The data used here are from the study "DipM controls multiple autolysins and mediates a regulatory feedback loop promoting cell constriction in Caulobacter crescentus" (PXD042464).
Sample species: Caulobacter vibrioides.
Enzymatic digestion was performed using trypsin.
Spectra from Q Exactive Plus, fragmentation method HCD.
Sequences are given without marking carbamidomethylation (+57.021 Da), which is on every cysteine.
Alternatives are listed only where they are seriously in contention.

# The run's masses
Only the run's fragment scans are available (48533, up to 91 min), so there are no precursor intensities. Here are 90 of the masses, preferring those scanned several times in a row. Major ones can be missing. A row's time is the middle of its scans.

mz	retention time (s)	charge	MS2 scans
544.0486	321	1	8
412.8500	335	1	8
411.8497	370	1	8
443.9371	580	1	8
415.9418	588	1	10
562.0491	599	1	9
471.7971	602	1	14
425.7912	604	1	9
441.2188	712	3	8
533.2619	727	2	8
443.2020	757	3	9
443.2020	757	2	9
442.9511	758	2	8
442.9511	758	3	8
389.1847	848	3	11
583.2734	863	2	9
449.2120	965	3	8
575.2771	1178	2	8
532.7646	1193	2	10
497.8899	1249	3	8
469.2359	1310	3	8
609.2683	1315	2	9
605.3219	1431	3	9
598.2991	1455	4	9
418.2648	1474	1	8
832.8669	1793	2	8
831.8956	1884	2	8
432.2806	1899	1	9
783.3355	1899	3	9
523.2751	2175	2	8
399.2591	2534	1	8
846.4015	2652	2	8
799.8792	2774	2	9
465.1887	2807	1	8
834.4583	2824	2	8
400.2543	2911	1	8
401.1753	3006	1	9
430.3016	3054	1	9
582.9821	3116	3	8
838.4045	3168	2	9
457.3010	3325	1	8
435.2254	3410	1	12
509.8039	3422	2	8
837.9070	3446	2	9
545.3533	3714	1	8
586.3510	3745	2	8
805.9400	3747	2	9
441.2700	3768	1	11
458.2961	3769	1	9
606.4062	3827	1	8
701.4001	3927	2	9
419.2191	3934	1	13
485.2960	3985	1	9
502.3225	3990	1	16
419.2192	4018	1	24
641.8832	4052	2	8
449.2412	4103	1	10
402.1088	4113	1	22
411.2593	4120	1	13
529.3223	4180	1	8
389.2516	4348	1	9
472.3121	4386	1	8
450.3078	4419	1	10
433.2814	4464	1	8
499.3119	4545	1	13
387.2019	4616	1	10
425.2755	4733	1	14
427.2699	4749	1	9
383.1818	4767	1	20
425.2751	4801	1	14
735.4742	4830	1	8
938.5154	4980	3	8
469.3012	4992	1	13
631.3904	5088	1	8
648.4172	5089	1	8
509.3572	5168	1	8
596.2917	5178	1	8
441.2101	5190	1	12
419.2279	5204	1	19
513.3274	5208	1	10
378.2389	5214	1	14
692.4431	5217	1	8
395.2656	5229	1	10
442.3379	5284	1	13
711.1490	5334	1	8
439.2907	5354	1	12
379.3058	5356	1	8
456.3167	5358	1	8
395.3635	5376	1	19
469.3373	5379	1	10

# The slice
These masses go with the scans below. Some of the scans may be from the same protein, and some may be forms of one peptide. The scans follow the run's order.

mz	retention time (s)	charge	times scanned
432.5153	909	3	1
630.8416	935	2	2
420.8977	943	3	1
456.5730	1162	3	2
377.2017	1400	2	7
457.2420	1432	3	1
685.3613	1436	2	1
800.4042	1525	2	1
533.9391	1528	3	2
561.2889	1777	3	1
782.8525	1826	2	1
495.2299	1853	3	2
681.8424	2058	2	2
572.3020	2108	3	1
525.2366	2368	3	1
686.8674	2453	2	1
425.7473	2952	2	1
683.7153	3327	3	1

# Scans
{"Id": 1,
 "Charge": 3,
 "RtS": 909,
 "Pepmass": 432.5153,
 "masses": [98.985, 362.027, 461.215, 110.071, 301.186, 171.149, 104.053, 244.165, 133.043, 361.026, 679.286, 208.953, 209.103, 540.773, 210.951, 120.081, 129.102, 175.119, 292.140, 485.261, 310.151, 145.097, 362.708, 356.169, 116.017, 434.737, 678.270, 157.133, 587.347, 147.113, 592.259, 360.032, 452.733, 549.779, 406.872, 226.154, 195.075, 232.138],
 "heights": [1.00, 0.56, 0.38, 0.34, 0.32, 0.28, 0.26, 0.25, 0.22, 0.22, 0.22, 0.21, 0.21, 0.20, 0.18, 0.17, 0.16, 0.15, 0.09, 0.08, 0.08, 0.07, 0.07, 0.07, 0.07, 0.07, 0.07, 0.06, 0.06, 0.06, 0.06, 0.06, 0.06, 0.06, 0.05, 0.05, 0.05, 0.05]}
Best candidate: TAHFCSMCGPK [very strong, 99%]
Assignments:
  461.215 y4
  110.071 immonium H
  301.186 y3
  104.053 immonium M
  244.165 y2
  133.043 immonium C(cam)
  679.286 y6
  120.081 immonium F
  129.102 y1-H2O
  292.140 b3-H2O
  310.151 b3
  145.097 a2
  356.169 int AHF
  147.113 y1
  592.259 y5
  226.154 y2-H2O

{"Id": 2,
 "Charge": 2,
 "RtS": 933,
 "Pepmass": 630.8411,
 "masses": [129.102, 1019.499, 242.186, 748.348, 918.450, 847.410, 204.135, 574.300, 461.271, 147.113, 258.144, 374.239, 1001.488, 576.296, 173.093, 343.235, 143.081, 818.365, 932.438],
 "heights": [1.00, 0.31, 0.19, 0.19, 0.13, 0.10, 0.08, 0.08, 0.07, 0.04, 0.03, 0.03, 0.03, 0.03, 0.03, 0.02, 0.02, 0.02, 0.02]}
Best candidate: IKTAVGDDSGLGK [very strong, 99%]
Assignments:
  129.102 y1-H2O
  1019.499 y11
  242.186 b2
  748.348 y8
  918.450 y10
  847.410 y9
  204.135 y2
  574.300 y12 2+
  461.271 y5
  147.113 y1
  258.144 int SGL
  374.239 y4
  1001.488 y11-H2O
  576.296 y6
  173.093 int TA
  343.235 b3

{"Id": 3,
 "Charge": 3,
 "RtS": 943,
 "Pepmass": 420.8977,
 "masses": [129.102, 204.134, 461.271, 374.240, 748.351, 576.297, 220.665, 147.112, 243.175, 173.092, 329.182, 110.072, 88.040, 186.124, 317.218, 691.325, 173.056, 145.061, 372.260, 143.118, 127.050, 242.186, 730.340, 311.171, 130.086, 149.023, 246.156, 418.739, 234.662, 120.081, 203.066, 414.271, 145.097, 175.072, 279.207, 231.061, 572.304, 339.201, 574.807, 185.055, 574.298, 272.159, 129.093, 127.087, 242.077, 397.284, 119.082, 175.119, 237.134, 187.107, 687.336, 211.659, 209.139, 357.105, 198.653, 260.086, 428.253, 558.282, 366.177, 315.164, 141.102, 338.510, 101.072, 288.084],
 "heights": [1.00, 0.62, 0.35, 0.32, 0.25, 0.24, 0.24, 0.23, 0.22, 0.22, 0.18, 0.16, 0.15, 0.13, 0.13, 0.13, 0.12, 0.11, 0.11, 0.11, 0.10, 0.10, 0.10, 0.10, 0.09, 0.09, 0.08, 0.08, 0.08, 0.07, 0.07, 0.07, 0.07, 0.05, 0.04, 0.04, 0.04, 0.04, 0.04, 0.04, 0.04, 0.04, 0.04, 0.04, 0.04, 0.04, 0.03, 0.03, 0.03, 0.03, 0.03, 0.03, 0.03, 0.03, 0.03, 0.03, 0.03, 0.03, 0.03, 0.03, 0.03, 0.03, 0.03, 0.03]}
The same neutral mass as scan 2, in a different charge state and at about the same time. Shared peaks include that scan's b2, y1, y2, y4, y5, y6, y8 and y12 2+.
Best candidate: IKTAVGDDSGLGK [very strong, 99%]
Assignments:
  129.102 y1-H2O
  204.134 y2
  461.271 y5
  374.240 y4
  748.351 y8
  576.297 y6
  147.112 y1
  329.182 int TAVG
  88.040 immonium D
  186.124 y2-H2O
  317.218 y3
  691.325 y7
  242.186 b2
  730.340 y8-H2O
  130.086 y1-NH3
  414.271 b4
  574.298 y12 2+
  272.159 int TAV
  242.077 int DSG-H2O
  187.107 y2-NH3
  260.086 int DSG
  558.282 y6-H2O
  315.164 int SGLG
  288.084 int GDD

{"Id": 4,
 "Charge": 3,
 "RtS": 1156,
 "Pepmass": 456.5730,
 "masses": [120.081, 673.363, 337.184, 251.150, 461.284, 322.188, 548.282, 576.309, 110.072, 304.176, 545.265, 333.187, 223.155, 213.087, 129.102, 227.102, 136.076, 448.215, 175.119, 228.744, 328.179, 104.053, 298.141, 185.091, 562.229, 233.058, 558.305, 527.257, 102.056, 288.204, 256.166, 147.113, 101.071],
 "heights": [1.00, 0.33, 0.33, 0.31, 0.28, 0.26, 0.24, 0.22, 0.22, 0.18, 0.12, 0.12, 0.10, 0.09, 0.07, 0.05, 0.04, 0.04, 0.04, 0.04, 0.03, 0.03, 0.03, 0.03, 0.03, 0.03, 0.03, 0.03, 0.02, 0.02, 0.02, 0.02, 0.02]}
Best candidate: HLAPEFPDTGRK [very strong, 99%]
Assignments:
  120.081 immonium F
  673.363 y6
  337.184 y6 2+
  251.150 b2
  461.284 y4
  322.188 b3
  548.282 b5
  576.309 y5
  110.072 immonium H
  304.176 b3-H2O
  223.155 a2
  213.087 int PD
  129.102 y1-H2O
  227.102 int PE
  328.179 y6-H2O 2+
  298.141 int APE
  185.091 int PD-CO
  527.257 int PDTGR
  102.056 immonium E
  147.113 y1

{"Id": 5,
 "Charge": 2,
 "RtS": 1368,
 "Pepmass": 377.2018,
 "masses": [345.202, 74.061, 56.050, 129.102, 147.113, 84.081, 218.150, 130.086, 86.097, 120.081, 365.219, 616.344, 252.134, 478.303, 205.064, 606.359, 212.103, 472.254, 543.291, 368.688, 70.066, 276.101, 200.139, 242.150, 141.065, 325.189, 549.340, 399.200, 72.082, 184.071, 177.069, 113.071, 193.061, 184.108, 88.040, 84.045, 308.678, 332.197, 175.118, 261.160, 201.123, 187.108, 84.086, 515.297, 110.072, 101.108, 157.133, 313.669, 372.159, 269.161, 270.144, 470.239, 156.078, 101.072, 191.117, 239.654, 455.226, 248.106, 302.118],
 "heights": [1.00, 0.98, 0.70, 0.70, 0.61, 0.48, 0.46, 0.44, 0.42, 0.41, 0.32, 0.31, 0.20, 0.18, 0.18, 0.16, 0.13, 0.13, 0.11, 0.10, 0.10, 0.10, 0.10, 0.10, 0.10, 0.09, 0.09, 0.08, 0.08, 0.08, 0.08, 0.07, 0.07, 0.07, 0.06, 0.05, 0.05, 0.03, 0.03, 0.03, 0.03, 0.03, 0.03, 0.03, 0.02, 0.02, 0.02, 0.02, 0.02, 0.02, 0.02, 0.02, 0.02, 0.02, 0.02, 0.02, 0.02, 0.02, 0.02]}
Best candidate: M[Oxidation]GALFAK [very strong, 99%]
Assignments:
  345.202 prec-CH4SO 2+
  129.102 y1-H2O
  147.113 y1
  84.081 immonium K-NH3
  218.150 y2
  130.086 y1-NH3
  86.097 immonium L/I
  120.081 immonium F
  365.219 y3
  478.303 y4
  205.064 b2
  606.359 y6
  212.103 b3-CH4SO
  472.254 b5-CH4SO
  543.291 b6-CH4SO
  368.688 prec-NH3 2+
  276.101 b3
  200.139 y2-H2O
  242.150 int GAL
  141.065 b2-CH4SO
  325.189 b4-CH4SO
  549.340 y5
  177.069 a2
  332.197 int ALF
  201.123 y2-NH3
  101.108 immonium K
  239.654 y4 2+
  248.106 a3

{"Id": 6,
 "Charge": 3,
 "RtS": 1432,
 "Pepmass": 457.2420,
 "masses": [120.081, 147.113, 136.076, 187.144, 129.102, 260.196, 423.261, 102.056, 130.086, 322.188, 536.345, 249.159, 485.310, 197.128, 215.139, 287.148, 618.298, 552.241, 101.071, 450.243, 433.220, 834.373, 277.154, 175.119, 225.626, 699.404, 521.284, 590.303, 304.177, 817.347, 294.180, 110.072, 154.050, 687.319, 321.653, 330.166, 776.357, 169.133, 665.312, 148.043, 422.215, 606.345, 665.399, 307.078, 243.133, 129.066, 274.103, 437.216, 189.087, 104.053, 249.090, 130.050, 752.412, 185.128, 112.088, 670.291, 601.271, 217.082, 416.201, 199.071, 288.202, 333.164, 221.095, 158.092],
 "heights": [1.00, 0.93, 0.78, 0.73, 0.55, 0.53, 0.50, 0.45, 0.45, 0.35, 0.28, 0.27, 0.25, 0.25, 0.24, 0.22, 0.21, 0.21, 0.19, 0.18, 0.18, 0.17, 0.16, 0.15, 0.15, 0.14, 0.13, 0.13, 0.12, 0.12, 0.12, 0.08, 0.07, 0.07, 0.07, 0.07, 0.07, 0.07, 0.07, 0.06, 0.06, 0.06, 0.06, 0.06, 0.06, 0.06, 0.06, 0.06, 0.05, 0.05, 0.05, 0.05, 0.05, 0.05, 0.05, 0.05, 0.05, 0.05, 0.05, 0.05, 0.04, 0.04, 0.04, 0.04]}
Best candidate: FREQGSEIYLK [very strong, 99%]
Assignments:
  120.081 immonium F
  147.113 y1
  136.076 immonium Y
  129.102 y1-H2O
  260.196 y2
  423.261 y3
  102.056 immonium E
  130.086 y1-NH3
  536.345 y4
  249.159 int IY-CO
  215.139 int EI-CO
  287.148 b2-NH3
  618.298 b5
  101.071 immonium Q
  433.220 b3
  834.373 b7
  277.154 int IY
  590.303 a5
  304.177 b2
  817.347 b7-NH3
  687.319 b6-H2O
  330.166 int SEI
  243.133 int EI
  274.103 int GSE
  189.087 int SE-CO
  752.412 y6
  112.088 immonium R-NH3
  601.271 b5-NH3
  217.082 int SE
  199.071 int SE-H2O

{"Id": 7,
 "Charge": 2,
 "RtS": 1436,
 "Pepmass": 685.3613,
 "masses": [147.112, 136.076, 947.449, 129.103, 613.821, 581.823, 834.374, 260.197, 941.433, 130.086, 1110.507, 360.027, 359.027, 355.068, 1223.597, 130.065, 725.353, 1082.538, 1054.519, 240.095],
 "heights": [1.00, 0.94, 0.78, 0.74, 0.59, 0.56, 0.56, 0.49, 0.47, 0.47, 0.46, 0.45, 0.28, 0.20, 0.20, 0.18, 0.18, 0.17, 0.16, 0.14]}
Same neutral mass as scan 6, in a different charge state and at about the same time. The peaks in common include scan 6's b7, y1 and y2.
Best candidate: FREQGSEIYLK [strong, 90%]
Assignments:
  147.112 y1
  136.076 immonium Y
  947.449 b8
  129.103 y1-H2O
  834.374 b7
  260.197 y2
  130.086 y1-NH3
  1110.507 b9
  1223.597 b10

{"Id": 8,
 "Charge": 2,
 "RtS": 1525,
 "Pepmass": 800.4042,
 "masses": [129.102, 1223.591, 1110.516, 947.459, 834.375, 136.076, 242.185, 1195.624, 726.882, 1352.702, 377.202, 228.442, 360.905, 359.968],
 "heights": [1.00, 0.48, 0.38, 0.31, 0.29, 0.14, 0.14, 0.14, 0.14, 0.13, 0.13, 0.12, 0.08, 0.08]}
Relative to scan 7, this peptide measures about 230.09 Da heavier. The peaks in common include scan 7's b7, b8, b9 and b10. Moved by the same mass: scan 7's y1 to 377.202 (y3 here).
Best candidate: FREQGSEIYLKTE [strong, 90%]
Assignments:
  1223.591 b10
  1110.516 b9
  947.459 b8
  834.375 b7
  136.076 immonium Y
  242.185 int LK
  726.882 b12 2+
  377.202 y3

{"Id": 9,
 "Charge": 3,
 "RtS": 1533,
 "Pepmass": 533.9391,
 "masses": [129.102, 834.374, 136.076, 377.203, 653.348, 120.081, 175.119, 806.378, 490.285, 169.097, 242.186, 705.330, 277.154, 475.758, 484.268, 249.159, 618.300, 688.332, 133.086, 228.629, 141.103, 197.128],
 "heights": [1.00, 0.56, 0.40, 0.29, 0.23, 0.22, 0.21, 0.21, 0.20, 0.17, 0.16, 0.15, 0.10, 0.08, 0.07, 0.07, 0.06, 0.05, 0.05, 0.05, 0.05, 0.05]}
Compared with scan 7, this peptide measures about 230.09 Da heavier. The peaks in common include that scan's b7. Moved by the same mass: scan 7's y1 to 377.203 (y3 here), y2 to 490.285 (y4 here).
Best candidate: FREQGSEIYLKTE [very strong, 99%]
Assignments:
  834.374 b7
  136.076 immonium Y
  377.203 y3
  653.348 y5
  120.081 immonium F
  806.378 a7
  490.285 y4
  242.186 int LK
  705.330 b6
  277.154 int IY
  249.159 int IY-CO
  618.300 b5

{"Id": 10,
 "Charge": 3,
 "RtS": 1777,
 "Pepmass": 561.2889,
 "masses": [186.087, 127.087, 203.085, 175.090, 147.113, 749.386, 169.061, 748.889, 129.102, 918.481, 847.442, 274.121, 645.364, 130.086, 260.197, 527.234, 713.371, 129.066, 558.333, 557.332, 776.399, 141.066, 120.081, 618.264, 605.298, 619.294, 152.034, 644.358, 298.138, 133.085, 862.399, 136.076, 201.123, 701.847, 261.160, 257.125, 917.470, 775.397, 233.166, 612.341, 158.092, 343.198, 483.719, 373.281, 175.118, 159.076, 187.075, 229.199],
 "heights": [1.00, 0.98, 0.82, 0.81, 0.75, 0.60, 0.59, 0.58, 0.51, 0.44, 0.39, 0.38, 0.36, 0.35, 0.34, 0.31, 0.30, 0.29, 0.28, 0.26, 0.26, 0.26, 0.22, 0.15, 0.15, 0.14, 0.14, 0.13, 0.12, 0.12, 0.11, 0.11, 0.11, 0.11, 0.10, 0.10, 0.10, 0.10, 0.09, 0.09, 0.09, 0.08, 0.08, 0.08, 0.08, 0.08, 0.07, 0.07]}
Best candidate: GQASDIERHAEDIIK [strong, 90%]
Assignments:
  186.087 b2
  147.113 y1
  749.386 y13 2+ isotope
  169.061 b2-NH3
  748.889 y13 2+
  129.102 y1-H2O
  130.086 y1-NH3
  260.197 y2
  713.371 y12 2+
  257.125 b3
  612.341 y10 2+
  158.092 a2
  373.281 y3

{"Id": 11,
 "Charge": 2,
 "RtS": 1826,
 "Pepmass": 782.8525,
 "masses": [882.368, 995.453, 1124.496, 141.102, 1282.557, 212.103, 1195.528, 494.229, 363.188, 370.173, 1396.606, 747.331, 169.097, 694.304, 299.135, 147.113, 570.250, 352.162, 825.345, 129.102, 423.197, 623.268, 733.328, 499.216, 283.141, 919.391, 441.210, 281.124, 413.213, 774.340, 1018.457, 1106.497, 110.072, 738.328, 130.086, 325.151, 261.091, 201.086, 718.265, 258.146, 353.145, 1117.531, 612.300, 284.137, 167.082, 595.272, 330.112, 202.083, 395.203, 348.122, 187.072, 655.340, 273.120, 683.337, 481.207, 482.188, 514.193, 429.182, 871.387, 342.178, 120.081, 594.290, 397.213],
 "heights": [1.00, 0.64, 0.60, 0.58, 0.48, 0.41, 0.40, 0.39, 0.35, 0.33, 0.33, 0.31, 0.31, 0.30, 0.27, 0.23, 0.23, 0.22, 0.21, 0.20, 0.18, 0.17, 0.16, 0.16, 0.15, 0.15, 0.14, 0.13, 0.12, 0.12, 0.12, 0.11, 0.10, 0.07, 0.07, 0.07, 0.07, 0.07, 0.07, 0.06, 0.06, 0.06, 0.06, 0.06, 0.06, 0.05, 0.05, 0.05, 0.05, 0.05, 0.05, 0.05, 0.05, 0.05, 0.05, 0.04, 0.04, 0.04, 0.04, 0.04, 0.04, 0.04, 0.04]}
Best candidate: APNSAELGMAEMSEK [very strong, 99%]
Assignments:
  882.368 y8
  995.453 y9
  1124.496 y10
  141.102 a2
  1282.557 y12
  212.103 int PN
  1195.528 y11
  494.229 y4
  363.188 y3
  370.173 b4
  1396.606 y13
  747.331 y14 2+
  169.097 b2
  694.304 y6
  299.135 int PNS
  147.113 y1
  570.250 b6
  352.162 b4-H2O
  825.345 y7
  129.102 y1-H2O
  423.197 b5-H2O
  623.268 y5
  499.216 int PNSAE
  283.141 b3
  441.210 b5
  281.124 int PNS-H2O
  413.213 a5
  774.340 prec-NH3 2+
  1106.497 y10-H2O
  738.328 y14-H2O 2+
  130.086 y1-NH3
  261.091 int EM
  201.086 int AE
  258.146 y2-H2O
  353.145 b4-NH3
  612.300 int PNSAEL
  330.112 int EMS-H2O
  202.083 int NS
  348.122 int EMS
  655.340 a7
  273.120 int NSA
  683.337 b7
  871.387 b9
  342.178 a4

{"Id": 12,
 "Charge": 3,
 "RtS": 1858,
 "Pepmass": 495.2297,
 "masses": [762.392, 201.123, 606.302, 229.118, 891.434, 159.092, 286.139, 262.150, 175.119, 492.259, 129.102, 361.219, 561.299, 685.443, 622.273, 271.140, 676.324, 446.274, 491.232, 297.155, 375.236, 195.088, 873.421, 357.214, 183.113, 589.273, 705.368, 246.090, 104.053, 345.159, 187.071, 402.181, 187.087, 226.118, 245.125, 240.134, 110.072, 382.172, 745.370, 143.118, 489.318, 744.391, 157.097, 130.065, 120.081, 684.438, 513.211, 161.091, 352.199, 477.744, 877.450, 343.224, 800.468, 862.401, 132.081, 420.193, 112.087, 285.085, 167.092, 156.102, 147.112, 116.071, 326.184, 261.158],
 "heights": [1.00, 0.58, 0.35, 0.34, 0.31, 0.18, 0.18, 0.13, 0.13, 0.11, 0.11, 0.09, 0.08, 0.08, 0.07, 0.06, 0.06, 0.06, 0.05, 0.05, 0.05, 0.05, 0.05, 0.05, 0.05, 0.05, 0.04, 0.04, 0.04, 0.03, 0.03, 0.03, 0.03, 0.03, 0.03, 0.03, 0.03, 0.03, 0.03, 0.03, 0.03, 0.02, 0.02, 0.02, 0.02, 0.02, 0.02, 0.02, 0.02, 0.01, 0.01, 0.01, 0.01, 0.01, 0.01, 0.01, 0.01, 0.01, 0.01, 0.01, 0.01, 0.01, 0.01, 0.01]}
Best candidate: GHPGAAMWDDAISR [very strong, 99%]
Assignments:
  159.092 immonium W
  262.150 y2
  175.119 y1
  561.299 y5
  622.273 b7
  676.324 y6
  446.274 y4
  491.232 b6
  297.155 int PGAA
  375.236 y3
  195.088 b2
  104.053 immonium M
  402.181 b5-H2O
  226.118 int PGA
  245.125 y2-NH3
  110.072 immonium H
  862.401 y7
  420.193 b5
  112.087 immonium R-NH3
  167.092 a2

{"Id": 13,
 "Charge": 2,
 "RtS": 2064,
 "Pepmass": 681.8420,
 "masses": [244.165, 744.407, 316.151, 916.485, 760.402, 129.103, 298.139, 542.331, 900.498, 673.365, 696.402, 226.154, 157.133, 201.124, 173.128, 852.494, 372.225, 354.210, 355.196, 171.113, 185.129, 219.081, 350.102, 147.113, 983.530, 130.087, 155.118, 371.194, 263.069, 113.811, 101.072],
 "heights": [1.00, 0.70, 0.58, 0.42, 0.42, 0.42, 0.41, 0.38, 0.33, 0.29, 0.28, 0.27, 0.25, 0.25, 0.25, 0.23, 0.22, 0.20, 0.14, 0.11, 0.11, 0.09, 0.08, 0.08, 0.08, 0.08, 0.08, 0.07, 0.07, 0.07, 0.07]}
Best candidate: LSDM[Oxidation]GVAMGLQPK [strong, 90%] or LSDMGVAM[Oxidation]GLQPK [very weak, 10%]
The doubt is over which residue is modified.
Assignments (first sequence):
  244.165 y2
  744.407 y7
  316.151 b3
  129.103 y1-H2O
  298.139 b3-H2O
  542.331 y5
  900.498 y9
  673.365 y6
  226.154 y2-H2O
  201.124 b2
  173.128 a2
  372.225 y3
  355.196 y3-NH3
  171.113 int VA
  350.102 int SDM[Oxidation]
  147.113 y1
  983.530 y10-CH4SO
  130.087 y1-NH3
  263.069 int DM[Oxidation]
  101.072 immonium Q

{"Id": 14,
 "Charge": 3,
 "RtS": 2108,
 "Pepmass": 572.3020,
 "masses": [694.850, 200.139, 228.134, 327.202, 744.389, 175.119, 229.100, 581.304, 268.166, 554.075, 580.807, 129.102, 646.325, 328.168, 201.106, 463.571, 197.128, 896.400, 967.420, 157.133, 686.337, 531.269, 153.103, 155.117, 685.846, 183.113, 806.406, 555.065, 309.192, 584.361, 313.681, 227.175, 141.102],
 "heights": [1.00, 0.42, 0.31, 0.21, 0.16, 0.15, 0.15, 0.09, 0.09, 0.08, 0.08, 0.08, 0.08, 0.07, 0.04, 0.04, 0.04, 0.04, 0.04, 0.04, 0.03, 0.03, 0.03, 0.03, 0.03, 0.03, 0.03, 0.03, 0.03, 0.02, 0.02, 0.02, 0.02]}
Best candidate: NLVPMVVEQTSRGER [strong, 90%]
Assignments:
  694.850 y12 2+
  200.139 a2
  228.134 b2
  327.202 b3
  744.389 y13 2+
  175.119 y1
  229.100 int PM
  581.304 y10 2+ isotope
  580.807 y10 2+
  646.325 y11 2+
  328.168 int VPM
  201.106 int PM-CO
  463.571 y12 3+
  197.128 int VP
  686.337 y12-NH3 2+
  531.269 y9 2+
  685.846 y12-H2O 2+
  309.192 b3-H2O

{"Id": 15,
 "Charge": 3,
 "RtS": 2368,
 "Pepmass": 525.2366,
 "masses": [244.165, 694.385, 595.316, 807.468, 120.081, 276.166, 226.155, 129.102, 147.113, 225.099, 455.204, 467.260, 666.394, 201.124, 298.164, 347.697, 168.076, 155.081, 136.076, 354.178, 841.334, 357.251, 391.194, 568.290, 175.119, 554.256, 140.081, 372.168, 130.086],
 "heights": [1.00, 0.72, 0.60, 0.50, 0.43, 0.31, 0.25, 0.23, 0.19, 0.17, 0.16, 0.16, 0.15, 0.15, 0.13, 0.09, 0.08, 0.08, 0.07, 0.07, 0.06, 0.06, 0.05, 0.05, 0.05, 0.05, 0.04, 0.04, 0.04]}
Best candidate: SHFTIFGDDYDTR [very strong, 99%]
Assignments:
  120.081 immonium F
  276.166 y2
  225.099 b2
  455.204 b4-H2O
  136.076 immonium Y
  841.334 y7
  391.194 y3
  568.290 b5-H2O
  175.119 y1
  554.256 y4
  372.168 b3

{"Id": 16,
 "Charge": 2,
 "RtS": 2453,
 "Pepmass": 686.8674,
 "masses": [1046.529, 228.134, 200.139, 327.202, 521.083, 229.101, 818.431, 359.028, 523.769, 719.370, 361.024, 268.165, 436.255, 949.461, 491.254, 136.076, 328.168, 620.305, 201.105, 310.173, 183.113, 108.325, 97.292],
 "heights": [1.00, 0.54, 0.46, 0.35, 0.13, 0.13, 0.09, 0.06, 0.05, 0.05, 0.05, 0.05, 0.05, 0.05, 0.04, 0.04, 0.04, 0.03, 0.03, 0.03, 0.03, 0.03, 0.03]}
Compared with scan 14, this peptide measures about 342.16 Da lighter. The peaks in common include scan 14's b2 and b3. Shifted by that mass, divided by the ion's charge: scan 14's y12 2+ to 523.769 (y9 2+ here).
Best candidate: NLVPMVVEQTSR [very strong, 99%]
Assignments:
  1046.529 y9
  228.134 b2
  200.139 a2
  327.202 b3
  229.101 int PM
  818.431 y7
  523.769 y9 2+
  719.370 y6
  949.461 y8
  491.254 y4
  328.168 int VPM
  620.305 y5
  201.105 int PM-CO
  310.173 b3-NH3

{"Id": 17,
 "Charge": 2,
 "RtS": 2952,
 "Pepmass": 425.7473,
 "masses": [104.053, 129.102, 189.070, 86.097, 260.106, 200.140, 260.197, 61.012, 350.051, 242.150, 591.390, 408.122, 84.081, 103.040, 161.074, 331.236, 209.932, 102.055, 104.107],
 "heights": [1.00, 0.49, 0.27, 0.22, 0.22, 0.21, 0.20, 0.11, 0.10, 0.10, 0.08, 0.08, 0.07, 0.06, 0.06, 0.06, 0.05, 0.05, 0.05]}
Best candidate: MGALFAKL [very strong, 98%]
Assignments:
  104.053 immonium M
  189.070 b2
  86.097 immonium L/I
  260.106 b3
  200.140 int AK
  260.197 y2
  242.150 int GAL
  591.390 y5
  84.081 immonium K-NH3
  161.074 a2
  331.236 y3

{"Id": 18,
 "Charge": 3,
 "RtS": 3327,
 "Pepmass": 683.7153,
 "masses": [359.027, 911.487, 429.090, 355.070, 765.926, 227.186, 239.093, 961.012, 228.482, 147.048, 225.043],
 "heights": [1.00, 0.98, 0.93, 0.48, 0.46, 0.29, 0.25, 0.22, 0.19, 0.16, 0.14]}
Best candidate: KVYQAGELFPELRVPFR [weak, 60%]
Assignments:
  911.487 y15 2+
  765.926 y13 2+
  961.012 y16 2+

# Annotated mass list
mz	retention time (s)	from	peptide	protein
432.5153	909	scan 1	TAHFCSMCGPK	thiC
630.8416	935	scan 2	IKTAVGDDSGLGK	Nonspecific lipid-transfer protein (A0A0H3CBU0)
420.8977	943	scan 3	IKTAVGDDSGLGK	Nonspecific lipid-transfer protein (A0A0H3CBU0)
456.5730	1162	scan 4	HLAPEFPDTGRK	thiC
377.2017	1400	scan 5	M[Oxidation]GALFAK	Nonspecific lipid-transfer protein (A0A0H3CBU0)
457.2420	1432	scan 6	FREQGSEIYLK	thiC
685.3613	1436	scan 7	FREQGSEIYLK	thiC
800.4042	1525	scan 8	FREQGSEIYLKTE	thiC
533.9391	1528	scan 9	FREQGSEIYLKTE	thiC
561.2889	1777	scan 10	GQASDIERHAEDIIK	clpP
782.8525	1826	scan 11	APNSAELGMAEMSEK	thiC
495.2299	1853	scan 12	GHPGAAMWDDAISR	thiC
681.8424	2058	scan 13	LSDM[Oxidation]GVAMGLQPK (site uncertain)	Nonspecific lipid-transfer protein (A0A0H3CBU0)
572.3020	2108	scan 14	NLVPMVVEQTSRGER	clpP
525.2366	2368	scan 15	SHFTIFGDDYDTR	UDP-glucose 4-epimerase (A0A0H3CAI7)
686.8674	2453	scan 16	NLVPMVVEQTSR	clpP
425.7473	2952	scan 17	MGALFAKL	Nonspecific lipid-transfer protein (A0A0H3CBU0)
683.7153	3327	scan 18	KVYQAGELFPELRVPFR (uncertain)	thiC, if the peptide is right

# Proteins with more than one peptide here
- Scans 1, 4, 6, 7, 8, 9, 11 and 12: 6 peptides of Phosphomethylpyrimidine synthase (thiC, B8GX84). These scans cover residues 110-121, 509-522, 557-567 and 585-612 of its 612 residues. Scan 18 may belong here too.
- Scans 2, 3, 5, 13 and 17: 4 peptides of Nonspecific lipid-transfer protein (CCNA_02337, A0A0H3CBU0). These scans cover residues 11-23 and 81-101 of its 102 residues.
- Scans 10, 14 and 16: 3 peptides of ATP-dependent Clp protease proteolytic subunit (clpP, B8GX16). These scans cover residues 10-24 and 139-153 of its 209 residues.